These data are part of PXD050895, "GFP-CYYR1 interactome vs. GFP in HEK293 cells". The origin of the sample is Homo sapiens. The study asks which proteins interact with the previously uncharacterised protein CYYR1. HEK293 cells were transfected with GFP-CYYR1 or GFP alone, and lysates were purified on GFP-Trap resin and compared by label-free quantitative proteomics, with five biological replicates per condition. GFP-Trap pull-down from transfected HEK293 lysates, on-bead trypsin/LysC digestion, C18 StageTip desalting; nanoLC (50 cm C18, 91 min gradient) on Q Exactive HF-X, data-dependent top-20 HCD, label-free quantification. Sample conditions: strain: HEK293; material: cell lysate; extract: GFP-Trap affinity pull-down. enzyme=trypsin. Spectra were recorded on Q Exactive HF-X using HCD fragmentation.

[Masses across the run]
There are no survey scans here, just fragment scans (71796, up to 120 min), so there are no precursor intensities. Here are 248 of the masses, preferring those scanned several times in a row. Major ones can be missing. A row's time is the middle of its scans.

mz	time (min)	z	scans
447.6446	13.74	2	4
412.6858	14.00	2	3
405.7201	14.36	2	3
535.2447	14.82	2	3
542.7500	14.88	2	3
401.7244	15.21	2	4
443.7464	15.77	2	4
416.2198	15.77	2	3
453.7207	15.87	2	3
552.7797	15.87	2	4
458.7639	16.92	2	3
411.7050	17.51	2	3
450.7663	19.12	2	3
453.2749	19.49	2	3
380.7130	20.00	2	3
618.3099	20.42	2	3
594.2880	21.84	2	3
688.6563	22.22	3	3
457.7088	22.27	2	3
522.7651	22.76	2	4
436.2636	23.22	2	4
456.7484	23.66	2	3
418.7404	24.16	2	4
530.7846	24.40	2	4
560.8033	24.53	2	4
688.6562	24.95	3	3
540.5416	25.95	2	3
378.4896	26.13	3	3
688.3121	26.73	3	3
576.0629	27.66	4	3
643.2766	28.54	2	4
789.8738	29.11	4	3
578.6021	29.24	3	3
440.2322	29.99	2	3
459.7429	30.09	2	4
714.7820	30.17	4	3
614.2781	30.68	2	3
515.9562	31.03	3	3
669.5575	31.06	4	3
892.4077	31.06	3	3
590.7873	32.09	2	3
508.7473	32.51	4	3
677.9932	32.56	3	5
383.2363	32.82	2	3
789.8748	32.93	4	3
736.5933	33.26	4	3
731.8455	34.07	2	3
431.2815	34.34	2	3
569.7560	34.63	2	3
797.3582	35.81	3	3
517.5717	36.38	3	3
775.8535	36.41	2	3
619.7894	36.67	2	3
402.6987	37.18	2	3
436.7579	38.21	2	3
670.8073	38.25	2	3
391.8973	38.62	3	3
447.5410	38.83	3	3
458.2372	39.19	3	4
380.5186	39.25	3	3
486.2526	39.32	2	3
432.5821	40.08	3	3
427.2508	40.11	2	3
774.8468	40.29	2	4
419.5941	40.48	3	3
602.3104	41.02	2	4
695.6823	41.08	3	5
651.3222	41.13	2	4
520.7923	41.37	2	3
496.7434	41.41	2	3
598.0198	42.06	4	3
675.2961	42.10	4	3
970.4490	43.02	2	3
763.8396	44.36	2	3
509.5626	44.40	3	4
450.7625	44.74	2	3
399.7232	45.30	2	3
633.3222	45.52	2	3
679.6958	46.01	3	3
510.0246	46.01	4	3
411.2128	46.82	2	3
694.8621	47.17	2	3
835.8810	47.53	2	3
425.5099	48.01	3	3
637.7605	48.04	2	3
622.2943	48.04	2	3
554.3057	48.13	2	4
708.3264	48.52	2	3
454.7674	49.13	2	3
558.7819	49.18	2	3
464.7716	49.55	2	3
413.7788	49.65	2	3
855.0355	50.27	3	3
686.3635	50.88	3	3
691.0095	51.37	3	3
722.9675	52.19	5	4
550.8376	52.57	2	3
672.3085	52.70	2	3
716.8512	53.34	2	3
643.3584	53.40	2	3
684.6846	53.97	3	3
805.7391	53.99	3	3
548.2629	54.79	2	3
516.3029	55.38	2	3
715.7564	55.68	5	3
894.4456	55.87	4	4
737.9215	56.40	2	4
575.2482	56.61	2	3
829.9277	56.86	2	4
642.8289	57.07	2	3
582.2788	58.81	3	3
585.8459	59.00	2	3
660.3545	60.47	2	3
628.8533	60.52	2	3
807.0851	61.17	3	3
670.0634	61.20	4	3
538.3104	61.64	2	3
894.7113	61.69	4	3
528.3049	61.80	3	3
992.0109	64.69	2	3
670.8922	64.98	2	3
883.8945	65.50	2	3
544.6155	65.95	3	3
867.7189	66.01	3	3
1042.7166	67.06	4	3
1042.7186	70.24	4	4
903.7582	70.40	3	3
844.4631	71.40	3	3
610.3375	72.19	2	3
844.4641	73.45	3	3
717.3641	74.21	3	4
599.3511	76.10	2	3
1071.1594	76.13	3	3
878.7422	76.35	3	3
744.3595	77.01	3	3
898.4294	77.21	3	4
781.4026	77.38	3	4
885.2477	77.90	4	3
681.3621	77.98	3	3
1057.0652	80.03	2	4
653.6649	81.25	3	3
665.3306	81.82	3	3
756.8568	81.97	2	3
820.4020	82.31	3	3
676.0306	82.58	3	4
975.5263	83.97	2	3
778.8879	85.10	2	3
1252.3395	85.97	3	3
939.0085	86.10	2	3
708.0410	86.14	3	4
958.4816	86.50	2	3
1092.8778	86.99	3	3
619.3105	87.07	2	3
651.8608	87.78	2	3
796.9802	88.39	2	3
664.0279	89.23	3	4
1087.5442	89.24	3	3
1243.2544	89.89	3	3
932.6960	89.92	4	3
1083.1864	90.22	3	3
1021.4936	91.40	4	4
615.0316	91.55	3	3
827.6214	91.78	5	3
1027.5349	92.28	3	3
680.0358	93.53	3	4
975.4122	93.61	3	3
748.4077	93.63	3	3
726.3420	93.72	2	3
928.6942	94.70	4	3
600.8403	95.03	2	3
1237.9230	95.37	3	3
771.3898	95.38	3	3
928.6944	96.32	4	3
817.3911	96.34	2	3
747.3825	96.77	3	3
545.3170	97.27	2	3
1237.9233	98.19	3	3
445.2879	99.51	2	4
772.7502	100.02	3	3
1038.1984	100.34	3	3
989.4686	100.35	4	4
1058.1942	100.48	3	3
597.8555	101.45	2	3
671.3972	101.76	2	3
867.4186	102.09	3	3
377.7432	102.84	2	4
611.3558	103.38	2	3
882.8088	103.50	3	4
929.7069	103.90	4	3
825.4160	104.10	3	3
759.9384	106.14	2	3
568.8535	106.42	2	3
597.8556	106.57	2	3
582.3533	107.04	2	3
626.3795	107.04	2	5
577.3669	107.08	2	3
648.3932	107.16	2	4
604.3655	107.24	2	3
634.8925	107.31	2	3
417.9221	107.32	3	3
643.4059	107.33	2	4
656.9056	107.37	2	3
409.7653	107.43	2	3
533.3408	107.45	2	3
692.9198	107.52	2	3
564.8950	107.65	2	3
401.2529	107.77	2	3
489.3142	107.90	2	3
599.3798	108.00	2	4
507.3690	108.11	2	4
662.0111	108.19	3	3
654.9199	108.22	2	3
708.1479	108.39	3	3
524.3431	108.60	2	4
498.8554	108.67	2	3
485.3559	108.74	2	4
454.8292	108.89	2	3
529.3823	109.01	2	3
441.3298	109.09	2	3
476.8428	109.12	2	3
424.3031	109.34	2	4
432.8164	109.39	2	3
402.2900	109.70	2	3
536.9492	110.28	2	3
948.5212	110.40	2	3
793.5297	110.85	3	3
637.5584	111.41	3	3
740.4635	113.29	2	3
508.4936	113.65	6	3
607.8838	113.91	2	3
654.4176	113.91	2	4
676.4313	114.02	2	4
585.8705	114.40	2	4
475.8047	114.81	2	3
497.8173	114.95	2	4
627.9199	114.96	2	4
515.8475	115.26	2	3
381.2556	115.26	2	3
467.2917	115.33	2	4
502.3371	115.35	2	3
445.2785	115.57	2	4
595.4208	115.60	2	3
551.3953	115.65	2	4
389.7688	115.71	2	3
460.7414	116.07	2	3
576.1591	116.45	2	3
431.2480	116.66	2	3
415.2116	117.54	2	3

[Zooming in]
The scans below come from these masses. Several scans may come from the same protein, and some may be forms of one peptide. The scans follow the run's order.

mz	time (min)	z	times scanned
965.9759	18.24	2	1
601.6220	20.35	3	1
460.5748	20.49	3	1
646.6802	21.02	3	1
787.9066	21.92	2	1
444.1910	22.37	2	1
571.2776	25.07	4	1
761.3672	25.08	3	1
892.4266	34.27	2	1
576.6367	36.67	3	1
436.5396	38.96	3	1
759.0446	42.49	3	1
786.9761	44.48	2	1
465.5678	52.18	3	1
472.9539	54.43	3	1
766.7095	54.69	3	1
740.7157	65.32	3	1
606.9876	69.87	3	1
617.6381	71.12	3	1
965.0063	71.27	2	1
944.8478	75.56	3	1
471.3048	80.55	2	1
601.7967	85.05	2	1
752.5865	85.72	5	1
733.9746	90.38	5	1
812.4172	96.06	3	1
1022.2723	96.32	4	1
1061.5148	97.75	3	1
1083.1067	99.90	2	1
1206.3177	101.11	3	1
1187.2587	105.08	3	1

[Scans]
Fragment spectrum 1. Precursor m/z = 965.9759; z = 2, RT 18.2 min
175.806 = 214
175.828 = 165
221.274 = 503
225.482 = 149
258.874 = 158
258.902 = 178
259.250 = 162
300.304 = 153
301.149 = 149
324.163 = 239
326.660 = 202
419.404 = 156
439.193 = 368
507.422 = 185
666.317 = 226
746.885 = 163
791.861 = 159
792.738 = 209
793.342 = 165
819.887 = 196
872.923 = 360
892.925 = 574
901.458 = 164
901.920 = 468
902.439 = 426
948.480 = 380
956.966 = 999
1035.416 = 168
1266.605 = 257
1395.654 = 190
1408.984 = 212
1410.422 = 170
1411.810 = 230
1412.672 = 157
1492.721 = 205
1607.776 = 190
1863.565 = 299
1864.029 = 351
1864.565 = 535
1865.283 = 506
Marked peaks:
746.885,y13++
1607.776,y14
872.923,y15++
324.163,b3
439.193,b4
666.317,b6
1266.605,b11
1395.654,b12
892.925,b16++
956.966,prec-H2O++
Shortlist:
1) VSHDNLTVERDESSSKK - 90%

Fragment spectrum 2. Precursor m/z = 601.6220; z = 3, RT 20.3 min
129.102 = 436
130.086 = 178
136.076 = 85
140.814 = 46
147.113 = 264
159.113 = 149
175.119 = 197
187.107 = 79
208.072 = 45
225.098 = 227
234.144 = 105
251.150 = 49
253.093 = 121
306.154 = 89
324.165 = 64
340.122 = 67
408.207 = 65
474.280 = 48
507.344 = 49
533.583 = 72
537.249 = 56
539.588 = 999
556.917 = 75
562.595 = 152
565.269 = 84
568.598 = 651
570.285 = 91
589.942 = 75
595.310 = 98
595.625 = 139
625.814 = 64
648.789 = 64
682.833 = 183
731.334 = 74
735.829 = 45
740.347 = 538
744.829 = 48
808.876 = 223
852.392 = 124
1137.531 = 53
Compared with scan 1, the neutral mass is about 128.09 Da lighter. The peaks in common include scan 1's b3. Moved by the same mass, divided by the ion's charge: that scan's y13++ to 682.833 (y12++ here), y15++ to 808.876 (y14++ here).
Marked peaks:
147.113,y1
234.144,y2
408.207,y4
537.249,y5
1137.531,y10
625.814,y11++
682.833,y12++
740.347,y13++
808.876,y14++
539.588,y14+++
852.392,y15++
568.598,y15+++
187.107,b2
324.165,b3
129.102,y1-H2O
130.086,y1-NH3
306.154,b3-H2O
159.113,a2
340.122,int(SHD)
Shortlist:
1) VSHDNLTVERDESSSK - 99%

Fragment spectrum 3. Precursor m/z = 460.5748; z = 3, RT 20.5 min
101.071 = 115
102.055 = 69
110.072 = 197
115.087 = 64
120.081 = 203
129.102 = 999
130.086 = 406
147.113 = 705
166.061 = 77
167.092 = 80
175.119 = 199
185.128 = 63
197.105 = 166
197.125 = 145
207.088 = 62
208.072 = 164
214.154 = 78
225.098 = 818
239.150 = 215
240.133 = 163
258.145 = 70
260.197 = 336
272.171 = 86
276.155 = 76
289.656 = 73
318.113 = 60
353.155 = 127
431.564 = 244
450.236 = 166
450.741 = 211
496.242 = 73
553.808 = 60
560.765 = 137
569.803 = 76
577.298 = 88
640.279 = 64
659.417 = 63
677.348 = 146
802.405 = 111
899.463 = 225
Marked peaks:
147.113,y1
260.197,y2
577.298,y5
802.405,y7
899.463,y8
450.236,y8++
431.564,y11+++
225.098,b2
353.155,b3
289.656,b5++
496.242,b9++
560.765,b10++
129.102,y1-H2O
130.086,y1-NH3
569.803,y10-NH3++
207.088,b2-H2O
197.105,a2
318.113,int(GME)
640.279,int(PPQGME)
101.071,Imm-Q
102.055,Imm-E
110.072,Imm-H
Shortlist:
1) SHQKPPQGMEIK - 99%

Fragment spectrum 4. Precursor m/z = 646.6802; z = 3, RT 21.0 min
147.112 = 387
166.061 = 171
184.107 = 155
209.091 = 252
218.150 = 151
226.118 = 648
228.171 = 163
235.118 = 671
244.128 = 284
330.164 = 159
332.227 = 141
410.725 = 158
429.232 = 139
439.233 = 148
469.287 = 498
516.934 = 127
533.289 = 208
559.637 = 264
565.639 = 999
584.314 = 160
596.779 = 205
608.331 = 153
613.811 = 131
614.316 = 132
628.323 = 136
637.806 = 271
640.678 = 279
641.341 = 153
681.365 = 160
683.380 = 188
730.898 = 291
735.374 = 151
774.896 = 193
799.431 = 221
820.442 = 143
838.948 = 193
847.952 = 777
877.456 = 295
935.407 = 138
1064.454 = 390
Marked peaks:
730.898,y14++
608.331,y11-H2O++
640.678,prec-H2O+++
Shortlist:
1) SLYNLGGSRSISINLMGR - 60%

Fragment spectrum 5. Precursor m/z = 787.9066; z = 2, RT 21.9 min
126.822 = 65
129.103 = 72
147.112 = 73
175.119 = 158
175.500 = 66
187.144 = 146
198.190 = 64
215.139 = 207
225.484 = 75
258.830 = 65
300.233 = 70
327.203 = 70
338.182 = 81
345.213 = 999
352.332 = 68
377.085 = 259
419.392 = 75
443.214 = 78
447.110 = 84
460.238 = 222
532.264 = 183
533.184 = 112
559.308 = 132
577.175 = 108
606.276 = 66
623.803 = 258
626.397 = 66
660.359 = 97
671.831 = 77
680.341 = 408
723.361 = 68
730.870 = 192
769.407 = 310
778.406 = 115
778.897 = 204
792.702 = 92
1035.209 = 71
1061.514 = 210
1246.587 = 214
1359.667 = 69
Marked peaks:
175.119,y1
338.182,y2
532.264,y4
660.359,y5
1061.514,y9
1246.587,y11
623.803,y11++
1359.667,y12
680.341,y12++
730.870,y13++
215.139,b2
671.831,y12-NH3++
187.144,a2
300.233,a3
778.406,prec-H2O++
778.897,prec-NH3++
Shortlist:
1) ITIGQGNTEKGHYR picked at isotope +1 - 99%

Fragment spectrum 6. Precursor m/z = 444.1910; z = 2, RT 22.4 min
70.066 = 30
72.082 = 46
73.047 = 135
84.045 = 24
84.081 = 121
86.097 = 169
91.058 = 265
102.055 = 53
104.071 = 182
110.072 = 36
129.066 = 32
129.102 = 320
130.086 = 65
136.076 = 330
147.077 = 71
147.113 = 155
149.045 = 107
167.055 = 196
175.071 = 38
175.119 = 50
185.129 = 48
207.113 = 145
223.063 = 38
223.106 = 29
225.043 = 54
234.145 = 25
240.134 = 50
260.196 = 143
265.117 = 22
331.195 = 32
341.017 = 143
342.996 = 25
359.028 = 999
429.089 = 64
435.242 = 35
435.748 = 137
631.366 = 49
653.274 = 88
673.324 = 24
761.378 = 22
Marked peaks:
147.113,y1
653.274,y7
129.102,y1-H2O
130.086,y1-NH3
207.113,a2
84.081,Imm-K-NH3
136.076,Imm-Y
Shortlist:
1) AYGGSMCAK - 90%

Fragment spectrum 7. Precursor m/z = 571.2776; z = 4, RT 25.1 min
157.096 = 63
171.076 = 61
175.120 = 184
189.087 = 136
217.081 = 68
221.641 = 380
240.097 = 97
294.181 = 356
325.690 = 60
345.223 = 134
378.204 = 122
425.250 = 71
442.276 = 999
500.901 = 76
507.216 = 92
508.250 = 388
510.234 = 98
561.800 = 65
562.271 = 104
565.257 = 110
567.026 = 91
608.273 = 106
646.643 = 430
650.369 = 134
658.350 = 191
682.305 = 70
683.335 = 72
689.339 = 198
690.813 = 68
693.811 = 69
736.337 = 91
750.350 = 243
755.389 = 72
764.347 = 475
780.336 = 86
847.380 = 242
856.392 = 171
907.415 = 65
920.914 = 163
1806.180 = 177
Marked peaks:
175.120,y1
345.223,y3
442.276,y4
221.641,y4++
658.350,y6
378.204,y7++
646.643,y17+++
689.339,y18+++
217.081,b2
690.813,b12++
764.347,b13++
856.392,b15++
920.914,b16++
425.250,y4-NH3
682.305,b12-NH3++
847.380,b15-H2O++
189.087,a2
Shortlist:
1) SEKPHDRDRDGSFPSEPGLR - 90%

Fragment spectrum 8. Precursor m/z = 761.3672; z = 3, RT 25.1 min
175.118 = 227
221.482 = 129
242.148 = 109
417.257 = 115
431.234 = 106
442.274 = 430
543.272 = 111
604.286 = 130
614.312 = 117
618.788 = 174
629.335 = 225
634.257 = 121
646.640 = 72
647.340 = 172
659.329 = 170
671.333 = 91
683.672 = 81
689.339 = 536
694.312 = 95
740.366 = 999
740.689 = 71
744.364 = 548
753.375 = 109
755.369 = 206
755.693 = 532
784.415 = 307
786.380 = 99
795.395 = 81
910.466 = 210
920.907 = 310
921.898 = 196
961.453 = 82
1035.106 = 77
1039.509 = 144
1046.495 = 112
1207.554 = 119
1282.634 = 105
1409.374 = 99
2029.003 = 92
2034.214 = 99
The same neutral mass as scan 7, in a different charge state and at about the same time. Recurring here: scan 7's b16++, y1, y4, y17+++ and y18+++.
Marked peaks:
175.118,y1
442.274,y4
659.329,y12++
646.640,y17+++
689.339,y18+++
694.312,b6
618.788,b10++
920.907,b16++
786.380,y14-NH3++
755.369,prec-H2O+++
755.693,prec-NH3+++
Shortlist:
1) SEKPHDRDRDGSFPSEPGLR - 90%

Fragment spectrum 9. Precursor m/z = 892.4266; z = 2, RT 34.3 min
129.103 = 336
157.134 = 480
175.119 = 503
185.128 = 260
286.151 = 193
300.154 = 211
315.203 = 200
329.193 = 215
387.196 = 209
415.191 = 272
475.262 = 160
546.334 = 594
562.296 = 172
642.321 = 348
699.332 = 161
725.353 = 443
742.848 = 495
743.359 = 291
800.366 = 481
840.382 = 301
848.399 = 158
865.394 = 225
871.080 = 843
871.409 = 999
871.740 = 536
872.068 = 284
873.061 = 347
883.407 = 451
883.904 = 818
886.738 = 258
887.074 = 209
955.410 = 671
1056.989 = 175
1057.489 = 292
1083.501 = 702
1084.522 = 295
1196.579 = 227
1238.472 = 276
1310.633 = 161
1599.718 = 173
Marked peaks:
175.119,y1
475.262,y4
562.296,y5
725.353,y6
840.382,y7
955.410,y8
1083.501,y9
1196.579,y10
1310.633,y11
699.332,y12++
742.848,y13++
1599.718,y14
800.366,y14++
185.128,b2
300.154,b3
286.151,y2-NH3
848.399,y15-NH3++
157.134,a2
883.407,prec-H2O++
883.904,prec-NH3++
Shortlist:
1) AIDSSNLKDDYSTAQR - 99%

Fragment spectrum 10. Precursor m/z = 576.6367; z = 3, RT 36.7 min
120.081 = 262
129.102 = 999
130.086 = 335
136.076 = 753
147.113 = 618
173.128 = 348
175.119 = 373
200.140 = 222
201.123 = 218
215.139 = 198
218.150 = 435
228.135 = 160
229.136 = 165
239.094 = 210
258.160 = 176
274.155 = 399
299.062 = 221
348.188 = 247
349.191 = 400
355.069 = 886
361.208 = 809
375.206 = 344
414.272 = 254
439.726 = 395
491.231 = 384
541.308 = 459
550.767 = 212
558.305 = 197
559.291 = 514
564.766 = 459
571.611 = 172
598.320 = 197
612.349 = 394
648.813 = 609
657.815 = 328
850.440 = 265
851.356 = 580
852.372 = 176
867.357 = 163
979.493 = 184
Marked peaks:
147.113,y1
218.150,y2
414.272,y4
850.440,y8
979.493,y9
541.308,b5
612.349,b6
375.206,b7++
439.726,b8++
491.231,b9++
564.766,b10++
657.815,b12++
129.102,y1-H2O
130.086,y1-NH3
200.140,y2-H2O
201.123,y2-NH3
648.813,b12-H2O++
120.081,Imm-F
Shortlist:
1) LVRGDAHECFVSPVAK - 99%

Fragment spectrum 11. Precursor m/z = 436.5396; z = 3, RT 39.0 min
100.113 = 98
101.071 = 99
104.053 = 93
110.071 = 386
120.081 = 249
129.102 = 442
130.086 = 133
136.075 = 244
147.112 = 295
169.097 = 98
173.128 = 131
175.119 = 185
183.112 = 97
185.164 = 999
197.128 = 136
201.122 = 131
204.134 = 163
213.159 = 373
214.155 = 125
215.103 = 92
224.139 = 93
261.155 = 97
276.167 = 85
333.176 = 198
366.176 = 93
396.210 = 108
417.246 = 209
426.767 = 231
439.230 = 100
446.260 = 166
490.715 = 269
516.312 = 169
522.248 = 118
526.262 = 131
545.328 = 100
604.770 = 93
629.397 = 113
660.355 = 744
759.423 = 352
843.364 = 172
Marked peaks: -
Shortlist: no confident match

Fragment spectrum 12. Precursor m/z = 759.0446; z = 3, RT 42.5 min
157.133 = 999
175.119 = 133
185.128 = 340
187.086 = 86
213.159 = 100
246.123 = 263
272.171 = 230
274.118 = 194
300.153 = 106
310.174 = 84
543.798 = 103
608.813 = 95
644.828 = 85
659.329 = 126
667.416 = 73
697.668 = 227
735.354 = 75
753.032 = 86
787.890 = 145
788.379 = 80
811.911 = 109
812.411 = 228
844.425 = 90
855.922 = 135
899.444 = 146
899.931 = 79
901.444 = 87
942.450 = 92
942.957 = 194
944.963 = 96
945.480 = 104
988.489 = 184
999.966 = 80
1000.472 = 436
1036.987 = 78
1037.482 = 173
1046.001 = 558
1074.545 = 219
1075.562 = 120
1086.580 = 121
Against scan 9, the neutral mass is about 491.27 Da heavier. Recurring here: scan 9's b2 and b3. Moved by the same mass, divided by the ion's charge: scan 9's y12++ to 944.963 (y16++ here), y13++ to 988.489 (y17++ here), y14++ to 1046.001 (y18++ here).
Marked peaks:
310.174,y2
608.813,y10++
787.890,y13++
844.425,y14++
901.444,y15++
944.963,y16++
988.489,y17++
1046.001,y18++
697.668,y18+++
185.128,b2
300.153,b3
1036.987,y18-H2O++
1037.482,y18-NH3++
812.411,b8-NH3
157.133,a2
753.032,prec-H2O+++
Shortlist:
1) AIDSSNLKDDYSTAQRVTYK - 90%

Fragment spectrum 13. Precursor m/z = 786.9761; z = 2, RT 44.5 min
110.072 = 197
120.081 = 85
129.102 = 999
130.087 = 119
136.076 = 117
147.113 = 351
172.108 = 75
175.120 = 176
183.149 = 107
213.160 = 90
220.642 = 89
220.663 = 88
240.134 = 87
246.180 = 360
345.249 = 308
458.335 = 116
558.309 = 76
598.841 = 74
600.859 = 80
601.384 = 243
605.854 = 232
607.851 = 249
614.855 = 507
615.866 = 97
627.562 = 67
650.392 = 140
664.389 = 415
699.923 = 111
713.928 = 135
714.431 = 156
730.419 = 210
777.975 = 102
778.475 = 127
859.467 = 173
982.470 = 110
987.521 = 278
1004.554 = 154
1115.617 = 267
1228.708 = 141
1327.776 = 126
Marked peaks:
147.113,y1
246.180,y2
345.249,y3
458.335,y4
601.384,b5
730.419,b6
859.467,b7
987.521,b8
1115.617,b9
558.309,b9++
1228.708,b10
614.855,b10++
1327.776,b11
664.389,b11++
713.928,b12++
129.102,y1-H2O
130.087,y1-NH3
699.923,y12-H2O++
605.854,b10-H2O++
777.975,prec-H2O++
778.475,prec-NH3++
213.160,int(IV)
120.081,Imm-F
714.431,b12++ isotope
Shortlist:
1) RAFLIEEQKIVVK - 99%

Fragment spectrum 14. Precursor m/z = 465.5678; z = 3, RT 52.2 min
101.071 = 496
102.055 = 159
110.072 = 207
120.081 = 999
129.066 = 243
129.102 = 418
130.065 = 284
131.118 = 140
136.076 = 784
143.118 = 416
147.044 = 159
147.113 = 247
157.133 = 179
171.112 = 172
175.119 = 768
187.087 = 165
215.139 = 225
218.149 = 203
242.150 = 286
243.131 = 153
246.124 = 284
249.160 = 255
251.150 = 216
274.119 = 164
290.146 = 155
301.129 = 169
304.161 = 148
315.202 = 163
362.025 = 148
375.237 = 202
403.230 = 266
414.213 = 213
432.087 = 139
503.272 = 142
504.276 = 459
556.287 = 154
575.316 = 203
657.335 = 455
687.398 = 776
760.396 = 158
Marked peaks:
175.119,y1
375.237,y3
504.276,y4
575.316,y5
301.129,b2
414.213,b3
101.071,Imm-Q
102.055,Imm-E
110.072,Imm-H
120.081,Imm-F
136.076,Imm-Y
Shortlist:
1) YHLMQFAEVTR - 99%

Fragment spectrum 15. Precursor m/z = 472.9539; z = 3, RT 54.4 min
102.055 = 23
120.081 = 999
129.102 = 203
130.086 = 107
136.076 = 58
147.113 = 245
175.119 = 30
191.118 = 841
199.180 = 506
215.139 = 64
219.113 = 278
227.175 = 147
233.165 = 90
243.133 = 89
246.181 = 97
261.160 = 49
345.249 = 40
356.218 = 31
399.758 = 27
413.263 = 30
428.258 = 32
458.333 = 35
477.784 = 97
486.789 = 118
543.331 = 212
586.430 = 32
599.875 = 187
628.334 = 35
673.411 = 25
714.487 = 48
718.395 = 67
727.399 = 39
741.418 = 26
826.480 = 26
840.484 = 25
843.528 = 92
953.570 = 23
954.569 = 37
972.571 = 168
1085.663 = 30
Compared with scan 13, this peptide measures about 156.10 Da lighter. Shared peaks include that scan's y1, y2, y3 and y4.
Marked peaks:
147.113,y1
246.181,y2
345.249,y3
458.333,y4
586.430,y5
714.487,y6
843.528,y7
972.571,y8
486.789,y8++
1085.663,y9
543.331,y9++
599.875,y10++
673.411,y11++
219.113,b2
129.102,y1-H2O
130.086,y1-NH3
413.263,y7-H2O++
954.569,y8-H2O
477.784,y8-H2O++
191.118,a2
199.180,int(LI-CO)
215.139,int(IE-CO)
227.175,int(LI)
233.165,int(FL-CO)
243.133,int(IE)
261.160,int(FL)
356.218,int(LIE)
102.055,Imm-E
120.081,Imm-F
Shortlist:
1) AFLIEEQKIVVK - 99%

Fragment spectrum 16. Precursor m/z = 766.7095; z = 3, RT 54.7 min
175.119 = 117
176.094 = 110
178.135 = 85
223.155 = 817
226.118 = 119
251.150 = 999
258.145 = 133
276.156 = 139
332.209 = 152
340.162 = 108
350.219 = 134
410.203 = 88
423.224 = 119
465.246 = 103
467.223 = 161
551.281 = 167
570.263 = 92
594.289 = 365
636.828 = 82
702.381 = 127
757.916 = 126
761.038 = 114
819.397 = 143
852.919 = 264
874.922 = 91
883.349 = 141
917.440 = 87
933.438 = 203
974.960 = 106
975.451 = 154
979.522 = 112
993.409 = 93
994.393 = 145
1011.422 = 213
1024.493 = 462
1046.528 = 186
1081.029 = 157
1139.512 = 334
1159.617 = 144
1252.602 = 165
Marked peaks:
276.156,y2
423.224,y3
551.281,y4
883.349,y7
1011.422,y8
1139.512,y9
570.263,y9++
1252.602,y10
852.919,y14++
917.440,y15++
974.960,y16++
1024.493,y17++
1081.029,y18++
251.150,b2
350.219,b3
465.246,b4
594.289,b5
819.397,b7
410.203,b7++
933.438,b8
467.223,b8++
1046.528,b9
1159.617,b10
258.145,y2-H2O
993.409,y8-H2O
994.393,y8-NH3
332.209,b3-H2O
223.155,a2
761.038,prec-NH3+++
226.118,int(PQ)
340.162,int(PQN)
Shortlist:
1) HLVDEPQNLIKQNCDQFEK - 99%

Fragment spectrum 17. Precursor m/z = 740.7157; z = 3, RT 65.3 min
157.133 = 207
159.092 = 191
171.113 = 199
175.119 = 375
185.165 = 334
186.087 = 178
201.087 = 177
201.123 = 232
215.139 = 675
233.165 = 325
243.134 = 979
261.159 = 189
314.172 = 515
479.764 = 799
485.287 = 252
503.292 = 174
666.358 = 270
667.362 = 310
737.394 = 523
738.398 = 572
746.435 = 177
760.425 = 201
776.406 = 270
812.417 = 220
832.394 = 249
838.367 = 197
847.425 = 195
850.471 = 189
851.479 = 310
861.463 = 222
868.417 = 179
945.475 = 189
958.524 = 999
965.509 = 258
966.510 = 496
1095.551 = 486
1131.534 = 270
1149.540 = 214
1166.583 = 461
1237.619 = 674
Marked peaks:
746.435,y6
861.463,y7
958.524,y8
479.764,y8++
261.159,b2
832.394,b7
945.475,b8
1149.540,b10
847.425,y15-H2O++
1131.534,b10-H2O
233.165,a2
Shortlist:
1) LFTFHADICTLPDTEKQIK - 90%

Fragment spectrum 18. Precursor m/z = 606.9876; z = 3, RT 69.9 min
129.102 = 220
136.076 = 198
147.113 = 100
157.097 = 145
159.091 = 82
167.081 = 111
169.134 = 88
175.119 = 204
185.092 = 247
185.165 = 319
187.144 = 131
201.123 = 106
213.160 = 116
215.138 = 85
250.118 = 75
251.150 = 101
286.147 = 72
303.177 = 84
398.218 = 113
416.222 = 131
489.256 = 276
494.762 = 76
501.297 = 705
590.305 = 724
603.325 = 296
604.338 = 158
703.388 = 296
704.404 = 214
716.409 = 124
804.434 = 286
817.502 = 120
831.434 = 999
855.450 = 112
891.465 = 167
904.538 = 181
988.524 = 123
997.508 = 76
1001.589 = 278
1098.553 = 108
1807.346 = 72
Marked peaks:
175.119,y1
303.177,y2
489.256,y3
590.305,y4
703.388,y5
804.434,y6
891.465,y7
988.524,y8
494.762,y8++
603.325,b5
716.409,b6
831.434,b7
416.222,b7++
286.147,y2-NH3
997.508,b9-H2O
1098.553,b10-H2O
157.097,int(PS-CO)
167.081,int(PS-H2O)
185.092,int(PS)
187.144,int(TI-CO)
215.138,int(TI)
159.091,Imm-W
Shortlist:
1) FARLDIDPSTITWQR - 99%

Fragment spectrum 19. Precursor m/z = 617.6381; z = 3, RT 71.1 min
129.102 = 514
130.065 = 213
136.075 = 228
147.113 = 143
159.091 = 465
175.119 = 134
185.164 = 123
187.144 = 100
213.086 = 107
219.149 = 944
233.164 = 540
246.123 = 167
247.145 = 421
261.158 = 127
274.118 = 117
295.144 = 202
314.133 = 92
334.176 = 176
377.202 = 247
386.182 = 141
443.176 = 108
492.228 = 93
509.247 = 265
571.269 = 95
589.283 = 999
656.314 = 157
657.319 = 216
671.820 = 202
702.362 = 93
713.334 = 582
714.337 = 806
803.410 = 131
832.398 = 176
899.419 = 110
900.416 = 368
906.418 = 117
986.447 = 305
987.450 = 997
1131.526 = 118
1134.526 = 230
Against scan 17, this peptide measures about 369.23 Da lighter. Shared peaks include scan 17's b2 and b7. Shifted by that mass, divided by the ion's charge: scan 17's y6 to 377.202 (y3 here), y7 to 492.228 (y4 here), y8 to 589.283 (y5 here), y8++ to 295.144 (y5++ here).
Marked peaks:
147.113,y1
377.202,y3
492.228,y4
589.283,y5
295.144,y5++
702.362,y6
803.410,y7
906.418,y8
1134.526,y10
671.820,y12++
261.158,b2
832.398,b7
129.102,y1-H2O
571.269,y5-H2O
1131.526,b10-H2O
233.164,a2
314.133,int(PDT)
386.182,int(TFH)
443.176,int(PDTE)
Shortlist:
1) LFTFHADICTLPDTEK - 99%
Another precursor seems to contribute: VFSWGFGGYGR [z=2] - y1 175.119, b2 247.145, b3 334.176, y5 509.247, y6 656.314, y7 713.334, y8 899.419, y9 986.447

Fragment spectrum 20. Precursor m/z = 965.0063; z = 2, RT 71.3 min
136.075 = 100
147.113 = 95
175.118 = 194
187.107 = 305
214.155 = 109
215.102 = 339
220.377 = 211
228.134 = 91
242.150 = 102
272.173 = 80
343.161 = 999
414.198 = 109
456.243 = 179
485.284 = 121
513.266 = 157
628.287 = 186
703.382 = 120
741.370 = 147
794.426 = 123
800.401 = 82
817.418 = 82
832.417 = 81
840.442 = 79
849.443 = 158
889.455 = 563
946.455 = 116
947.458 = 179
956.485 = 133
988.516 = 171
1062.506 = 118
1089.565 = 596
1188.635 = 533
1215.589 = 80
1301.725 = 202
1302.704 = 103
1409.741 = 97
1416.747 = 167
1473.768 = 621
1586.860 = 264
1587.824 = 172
Marked peaks:
147.113,y1
703.382,y6
889.455,y8
988.516,y9
1089.565,y10
1188.635,y11
1301.725,y12
1416.747,y13
1473.768,y14
1586.860,y15
215.102,b2
343.161,b3
456.243,b4
513.266,b5
628.287,b6
741.370,b7
840.442,b8
849.443,y16-NH3++
187.107,a2
956.485,prec-NH3++
214.155,int(QI-CO)
228.134,int(VQ)
242.150,int(QI)
414.198,int(QIGD)
Shortlist:
1) DVQIGDIVTVGECRPLSK - 99%

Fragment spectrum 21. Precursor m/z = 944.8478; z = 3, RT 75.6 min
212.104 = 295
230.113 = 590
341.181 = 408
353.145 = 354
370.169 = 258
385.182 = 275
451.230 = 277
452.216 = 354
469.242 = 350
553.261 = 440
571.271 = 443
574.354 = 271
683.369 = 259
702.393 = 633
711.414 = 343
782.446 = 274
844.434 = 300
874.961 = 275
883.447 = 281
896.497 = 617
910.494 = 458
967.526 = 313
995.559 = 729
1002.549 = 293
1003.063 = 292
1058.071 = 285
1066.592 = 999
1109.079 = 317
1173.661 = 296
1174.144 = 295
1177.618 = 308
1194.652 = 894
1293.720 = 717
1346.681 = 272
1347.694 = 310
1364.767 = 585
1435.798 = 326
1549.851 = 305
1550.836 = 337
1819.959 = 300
Marked peaks:
574.354,y5
711.414,y6
782.446,y7
896.497,y8
995.559,y9
1066.592,y10
1194.652,y11
1293.720,y12
1364.767,y13
1435.798,y14
1549.851,y15
874.961,y17++
1819.959,y18
910.494,y18++
1002.549,y20++
1173.661,y23++
230.113,b2
1177.618,y11-NH3
1058.071,y21-NH3++
212.104,b2-H2O
370.169,b4-H2O
469.242,b5-H2O
571.271,b6-NH3
683.369,b7-H2O
883.447,b9-NH3
385.182,int(AAQN)
Shortlist:
1) QTASVTLQAIAAQNAAVQAVNAHSNILK - 99%

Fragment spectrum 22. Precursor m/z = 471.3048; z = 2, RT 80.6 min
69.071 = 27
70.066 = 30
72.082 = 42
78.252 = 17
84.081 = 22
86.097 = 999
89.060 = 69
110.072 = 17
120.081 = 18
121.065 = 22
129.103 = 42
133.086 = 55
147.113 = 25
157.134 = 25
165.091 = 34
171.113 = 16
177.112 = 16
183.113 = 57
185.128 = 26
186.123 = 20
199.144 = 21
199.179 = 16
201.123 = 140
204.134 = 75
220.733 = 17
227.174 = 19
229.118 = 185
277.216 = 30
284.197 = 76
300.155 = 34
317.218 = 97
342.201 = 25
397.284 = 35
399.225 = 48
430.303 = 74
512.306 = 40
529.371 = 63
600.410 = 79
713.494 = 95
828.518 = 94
Marked peaks:
147.113,y1
204.134,y2
317.218,y3
430.303,y4
529.371,y5
600.410,y6
713.494,y7
828.518,y8
229.118,b2
342.201,b3
512.306,b5
129.103,y1-H2O
186.123,y2-H2O
201.123,a2
157.134,int(LA-CO)
171.113,int(AV)
185.128,int(LA)
199.179,int(LL-CO)
227.174,int(LL)
284.197,int(LAV)
300.155,int(DLA)
397.284,int(LAVL)
399.225,int(DLAV)
72.082,Imm-V
84.081,Imm-K-NH3
86.097,Imm-L/I
Shortlist:
1) IDLAVLLGK - 99%

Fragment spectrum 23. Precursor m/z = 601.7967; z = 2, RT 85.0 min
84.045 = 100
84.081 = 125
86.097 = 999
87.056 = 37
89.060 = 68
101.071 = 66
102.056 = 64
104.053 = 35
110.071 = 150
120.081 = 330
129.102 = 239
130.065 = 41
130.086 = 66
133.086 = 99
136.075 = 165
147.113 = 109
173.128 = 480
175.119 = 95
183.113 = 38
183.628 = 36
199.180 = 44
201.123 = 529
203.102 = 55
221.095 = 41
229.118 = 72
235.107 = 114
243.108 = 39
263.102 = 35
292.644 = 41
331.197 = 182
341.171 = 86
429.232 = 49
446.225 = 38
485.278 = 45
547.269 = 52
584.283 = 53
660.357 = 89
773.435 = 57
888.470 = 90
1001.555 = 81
Marked peaks:
221.095,y2
243.108,b2
584.283,b5
101.071,a1
84.045,Imm-Q-NH3
86.097,Imm-L/I
87.056,Imm-N
120.081,Imm-F
Shortlist:
1) QNPFPPLSTVC - 90%

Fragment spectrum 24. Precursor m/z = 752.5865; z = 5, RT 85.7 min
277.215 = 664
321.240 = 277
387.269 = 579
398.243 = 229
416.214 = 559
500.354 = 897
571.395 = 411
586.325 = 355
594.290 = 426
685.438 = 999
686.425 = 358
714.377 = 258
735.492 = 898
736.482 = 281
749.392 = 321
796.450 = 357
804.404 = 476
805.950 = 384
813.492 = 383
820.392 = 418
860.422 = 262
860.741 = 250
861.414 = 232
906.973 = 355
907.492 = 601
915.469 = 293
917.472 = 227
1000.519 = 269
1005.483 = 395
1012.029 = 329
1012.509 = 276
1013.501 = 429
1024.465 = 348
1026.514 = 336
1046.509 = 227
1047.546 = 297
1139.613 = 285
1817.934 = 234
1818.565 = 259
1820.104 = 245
Marked peaks:
387.269,y3
500.354,y4
571.395,y5
685.438,y6
813.492,y7
594.290,b5
1046.509,b9
860.422,b22+++
Shortlist:
1) HLVDEPQNLIKQNCDQFEKLGEYGFQNALIVR - 90%

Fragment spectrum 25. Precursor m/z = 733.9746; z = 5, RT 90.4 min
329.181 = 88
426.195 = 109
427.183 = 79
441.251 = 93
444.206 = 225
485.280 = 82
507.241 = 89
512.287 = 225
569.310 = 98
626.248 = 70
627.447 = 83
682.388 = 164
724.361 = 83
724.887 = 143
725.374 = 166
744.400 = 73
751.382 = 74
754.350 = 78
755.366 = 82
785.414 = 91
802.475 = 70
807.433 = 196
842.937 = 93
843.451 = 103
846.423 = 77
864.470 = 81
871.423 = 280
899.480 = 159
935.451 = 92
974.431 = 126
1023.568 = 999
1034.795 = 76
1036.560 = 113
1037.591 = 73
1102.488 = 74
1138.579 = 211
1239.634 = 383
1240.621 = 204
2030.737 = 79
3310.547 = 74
Marked peaks:
871.423,y7
974.431,y8
1102.488,y9
807.433,b14++
Shortlist:
1) FKDLGEEHFKGLVLIAFSQYLQQCPFDEHVK - 60%
Another precursor seems to contribute: LNTDPMLLQFFK [z=2] - b3 329.181, b4 444.206, y5 682.388, y8 1023.568, y9 1138.579, y10 1239.634

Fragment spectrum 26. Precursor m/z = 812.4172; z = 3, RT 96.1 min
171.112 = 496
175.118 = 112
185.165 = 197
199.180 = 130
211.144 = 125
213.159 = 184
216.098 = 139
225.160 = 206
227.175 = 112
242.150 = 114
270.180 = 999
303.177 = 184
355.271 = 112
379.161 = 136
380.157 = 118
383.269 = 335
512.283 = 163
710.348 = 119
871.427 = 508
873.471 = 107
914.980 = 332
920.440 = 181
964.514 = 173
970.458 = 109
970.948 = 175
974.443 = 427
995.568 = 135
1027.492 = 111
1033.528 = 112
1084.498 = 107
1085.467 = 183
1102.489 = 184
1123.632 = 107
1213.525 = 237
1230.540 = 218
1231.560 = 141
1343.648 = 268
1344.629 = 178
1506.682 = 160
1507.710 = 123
Marked peaks:
512.283,y4
871.427,y7
974.443,y8
1102.489,y9
1230.540,y10
1343.648,y11
1506.682,y12
970.458,y16++
171.112,b2
270.180,b3
383.269,b4
1084.498,y9-H2O
1085.467,y9-NH3
1213.525,y10-NH3
355.271,a4
185.165,int(LV-CO)
199.180,int(LI-CO)
213.159,int(LV)
216.098,int(SQ)
227.175,int(LI)
242.150,int(LQ)
379.161,int(SQY)
Shortlist:
1) GLVLIAFSQYLQQCPFDEHVK - 99%

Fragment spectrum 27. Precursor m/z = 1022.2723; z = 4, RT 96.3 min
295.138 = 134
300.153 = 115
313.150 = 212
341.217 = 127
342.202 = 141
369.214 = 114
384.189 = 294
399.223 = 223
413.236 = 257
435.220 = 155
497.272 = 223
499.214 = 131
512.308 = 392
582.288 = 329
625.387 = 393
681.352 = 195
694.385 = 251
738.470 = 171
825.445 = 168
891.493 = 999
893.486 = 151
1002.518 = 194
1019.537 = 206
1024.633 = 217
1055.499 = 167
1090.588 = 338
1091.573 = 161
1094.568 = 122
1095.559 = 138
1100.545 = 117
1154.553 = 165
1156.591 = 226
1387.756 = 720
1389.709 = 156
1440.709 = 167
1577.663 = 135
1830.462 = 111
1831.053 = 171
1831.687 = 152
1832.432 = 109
Marked peaks:
435.220,y4
582.288,y5
681.352,y6
891.493,y8
1019.537,y9
1090.588,y10
1387.756,y13
694.385,y13++
342.202,b3
413.236,b4
512.308,b5
625.387,b6
738.470,b7
1024.633,b10
1100.545,b21++
1002.518,y9-NH3
1091.573,b21-H2O++
295.138,int(PSQ-H2O)
300.153,int(DLA)
313.150,int(PSQ)
369.214,int(APSL)
384.189,int(PSQA)
399.223,int(DLAV)
497.272,int(PSLAQ)
Shortlist:
1) IDLAVLLGKTPSTMENDSSNLDPSQAPSLAQPLVFSNSK picked at isotope +1 - 55%
2) IDLAVLLGKTPSTMENDSSNLDPSQ(+0.98)APSLAQPLVFSNSK - 15%
3) IDLAVLLGKTPSTMEN(+0.98)DSSNLDPSQAPSLAQPLVFSNSK - 10%
4) IDLAVLLGKTPSTMENDSSN(+0.98)LDPSQAPSLAQPLVFSNSK - 5%

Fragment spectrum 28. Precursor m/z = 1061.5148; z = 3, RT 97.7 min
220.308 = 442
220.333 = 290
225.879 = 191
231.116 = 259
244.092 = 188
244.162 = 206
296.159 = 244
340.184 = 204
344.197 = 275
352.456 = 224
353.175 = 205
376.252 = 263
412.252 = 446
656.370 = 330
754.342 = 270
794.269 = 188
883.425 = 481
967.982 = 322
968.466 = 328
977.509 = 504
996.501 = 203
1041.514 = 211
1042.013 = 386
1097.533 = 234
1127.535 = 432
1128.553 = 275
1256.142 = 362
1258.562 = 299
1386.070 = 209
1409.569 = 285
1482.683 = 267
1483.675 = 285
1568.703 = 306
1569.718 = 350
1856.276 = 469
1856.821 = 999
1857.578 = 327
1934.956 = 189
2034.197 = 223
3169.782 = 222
Marked peaks:
412.252,y4
656.370,y6
977.509,y9
1482.683,y14
1934.956,y18
967.982,y18++
1041.514,y19++
1569.718,b14-H2O
340.184,int(PLE)
1042.013,y19++ isotope
1483.675,y14 isotope
Shortlist:
1) ASTDNEELLQFPLELCSDSLPSHPFPPAK - 60%

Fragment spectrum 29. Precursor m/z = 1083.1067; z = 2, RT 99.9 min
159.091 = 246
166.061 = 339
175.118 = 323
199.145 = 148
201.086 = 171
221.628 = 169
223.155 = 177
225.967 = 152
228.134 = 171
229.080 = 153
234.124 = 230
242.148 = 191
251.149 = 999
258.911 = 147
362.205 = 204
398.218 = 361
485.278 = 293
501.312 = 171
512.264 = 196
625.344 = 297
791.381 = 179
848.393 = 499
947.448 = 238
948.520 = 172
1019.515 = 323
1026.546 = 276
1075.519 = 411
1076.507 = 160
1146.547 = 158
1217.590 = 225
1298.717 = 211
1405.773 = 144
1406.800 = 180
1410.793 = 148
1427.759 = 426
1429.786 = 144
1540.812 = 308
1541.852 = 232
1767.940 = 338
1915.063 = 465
Marked peaks:
175.118,y1
501.312,y5
1298.717,y12
1427.759,y13
1915.063,y18
1026.546,y19++
251.149,b2
398.218,b3
512.264,b5
625.344,b6
223.155,a2
228.134,int(GGL)
Shortlist:
1) IHFGGLIEEDDVILLAAALR - 90%

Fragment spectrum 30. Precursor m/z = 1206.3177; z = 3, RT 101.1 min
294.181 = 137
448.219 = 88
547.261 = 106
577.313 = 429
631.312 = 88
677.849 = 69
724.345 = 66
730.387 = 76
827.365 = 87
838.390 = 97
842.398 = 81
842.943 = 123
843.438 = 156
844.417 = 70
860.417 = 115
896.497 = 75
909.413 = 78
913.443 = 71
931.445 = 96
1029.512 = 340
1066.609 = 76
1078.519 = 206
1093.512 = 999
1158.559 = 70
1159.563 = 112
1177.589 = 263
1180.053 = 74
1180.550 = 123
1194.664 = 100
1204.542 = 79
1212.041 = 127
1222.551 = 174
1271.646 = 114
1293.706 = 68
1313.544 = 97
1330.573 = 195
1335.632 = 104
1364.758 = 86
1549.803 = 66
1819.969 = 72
Against scan 21, the neutral mass is about 784.41 Da heavier. Recurring here: that scan's y8, y10, y11, y12, y13 and y18.
Marked peaks:
896.497,y8
1066.609,y10
1194.664,y11
1293.706,y12
1364.758,y13
1819.969,y18
1271.646,b12
842.943,b16++
677.849,b13-H2O++
843.438,b16++ isotope
Shortlist:
1) SLEDALRQTASVTLQAIAAQNAAVQAVNAHSNILK - 60%

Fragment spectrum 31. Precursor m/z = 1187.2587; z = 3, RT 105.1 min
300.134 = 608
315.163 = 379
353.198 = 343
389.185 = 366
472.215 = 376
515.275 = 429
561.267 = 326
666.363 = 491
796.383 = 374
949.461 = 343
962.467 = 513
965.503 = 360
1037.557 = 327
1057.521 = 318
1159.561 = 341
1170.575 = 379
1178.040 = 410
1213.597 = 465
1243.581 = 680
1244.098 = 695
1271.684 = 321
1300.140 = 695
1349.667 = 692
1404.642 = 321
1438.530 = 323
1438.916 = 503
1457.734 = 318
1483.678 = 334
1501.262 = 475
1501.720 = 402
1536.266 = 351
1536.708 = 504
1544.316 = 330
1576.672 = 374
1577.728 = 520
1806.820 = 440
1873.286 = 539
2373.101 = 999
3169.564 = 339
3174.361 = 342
Marked peaks:
666.363,y5
965.503,y8
389.185,b4
561.267,b6
962.467,b10
1457.734,y12-H2O
1178.040,y20-NH3++
300.134,b3-H2O
472.215,b5-H2O
1057.521,b11-H2O
Shortlist:
1) VSMATASSQVLIPEINLNDTFDTFALDFSREK - 60%

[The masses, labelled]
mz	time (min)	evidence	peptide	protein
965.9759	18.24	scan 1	VSHDNLTVERDESSSKK	MID1
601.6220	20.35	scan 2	VSHDNLTVERDESSSK	MID1
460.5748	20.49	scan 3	SHQKPPQGMEIK	PGM3
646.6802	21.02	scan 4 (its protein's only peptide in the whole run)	SLYNLGGSRSISINLMGR (uncertain)	KRT77 (or a close relative), a contaminant, if the peptide is right (rests on one peptide)
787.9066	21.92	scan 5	ITIGQGNTEKGHYR picked at isotope +1	MTHFD1L
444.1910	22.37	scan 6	AYGGSMCAK	RPL34
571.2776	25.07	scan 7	SEKPHDRDRDGSFPSEPGLR	CDC42EP1
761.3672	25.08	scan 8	SEKPHDRDRDGSFPSEPGLR	CDC42EP1
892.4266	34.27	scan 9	AIDSSNLKDDYSTAQR	PCID2
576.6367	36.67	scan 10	LVRGDAHECFVSPVAK	MTHFD1L
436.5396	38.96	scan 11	unassigned	-
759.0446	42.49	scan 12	AIDSSNLKDDYSTAQRVTYK	PCID2
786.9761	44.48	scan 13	RAFLIEEQKIVVK	RPL34
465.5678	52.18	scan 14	YHLMQFAEVTR	PCID2
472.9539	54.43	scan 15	AFLIEEQKIVVK	RPL34
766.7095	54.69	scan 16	HLVDEPQNLIKQNCDQFEK	ALB of Bos taurus, a contaminant
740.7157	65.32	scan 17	LFTFHADICTLPDTEKQIK	ALB of Bos taurus, a contaminant
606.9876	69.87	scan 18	FARLDIDPSTITWQR	MTHFD1L
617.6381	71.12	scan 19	LFTFHADICTLPDTEK	ALB of Bos taurus, a contaminant
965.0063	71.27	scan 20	DVQIGDIVTVGECRPLSK	RPS11
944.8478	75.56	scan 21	QTASVTLQAIAAQNAAVQAVNAHSNILK	IMMT
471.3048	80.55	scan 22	IDLAVLLGK	UBAP2L
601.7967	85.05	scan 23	QNPFPPLSTVC	PCID2
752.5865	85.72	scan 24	HLVDEPQNLIKQNCDQFEKLGEYGFQNALIVR	ALB of Bos taurus, a contaminant
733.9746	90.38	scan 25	FKDLGEEHFKGLVLIAFSQYLQQCPFDEHVK (uncertain)	ALB of Bos taurus, a contaminant, if the peptide is right
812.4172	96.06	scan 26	GLVLIAFSQYLQQCPFDEHVK	ALB of Bos taurus, a contaminant
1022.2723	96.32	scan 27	IDLAVLLGKTPSTMENDSSNLDPSQAPSLAQPLVFSNSK picked at isotope +1 (modification uncertain)	UBAP2L
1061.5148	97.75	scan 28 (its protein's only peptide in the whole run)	ASTDNEELLQFPLELCSDSLPSHPFPPAK (uncertain)	C2CD5, if the peptide is right (rests on one peptide)
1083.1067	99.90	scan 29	IHFGGLIEEDDVILLAAALR	MTHFD1L
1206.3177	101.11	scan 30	SLEDALRQTASVTLQAIAAQNAAVQAVNAHSNILK (uncertain)	IMMT, if the peptide is right
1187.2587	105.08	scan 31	VSMATASSQVLIPEINLNDTFDTFALDFSREK (uncertain)	MID1, if the peptide is right

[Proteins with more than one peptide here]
- Scans 1 and 2: 2 peptides of E3 ubiquitin-protein ligase Midline-1 (MID1, O15344). These scans cover residues 499-515 of its 667 residues. Scan 31 may belong here too.
- Scans 5, 10, 18 and 29: 4 peptides of Monofunctional C1-tetrahydrofolate synthase, mitochondrial (MTHFD1L, Q6UB35). These scans cover residues 190-205, 307-326, 561-575 and 587-600 of its 978 residues.
- Scans 6, 13 and 15: 3 peptides of Large ribosomal subunit protein eL34 (RPL34, P49207). These scans cover residues 77-85 and 93-105 of its 117 residues.
- Scans 9, 12, 14 and 23: 4 peptides of PCI domain-containing protein 2 (PCID2, Q5JVF3). These scans cover residues 194-213, 274-284 and 389-399 of its 399 residues.
- Scans 16, 17, 19, 24 and 26: 5 peptides of Albumin (ALB, P02769, Bos taurus), a common contaminant. These scans cover residues 45-65, 402-433 and 529-547 of its 607 residues. Scan 25 may belong here too.
- Scans 22 and 27: 2 peptides of Ubiquitin-associated protein 2-like (UBAP2L, Q14157). These scans cover residues 282-320 of its 1087 residues.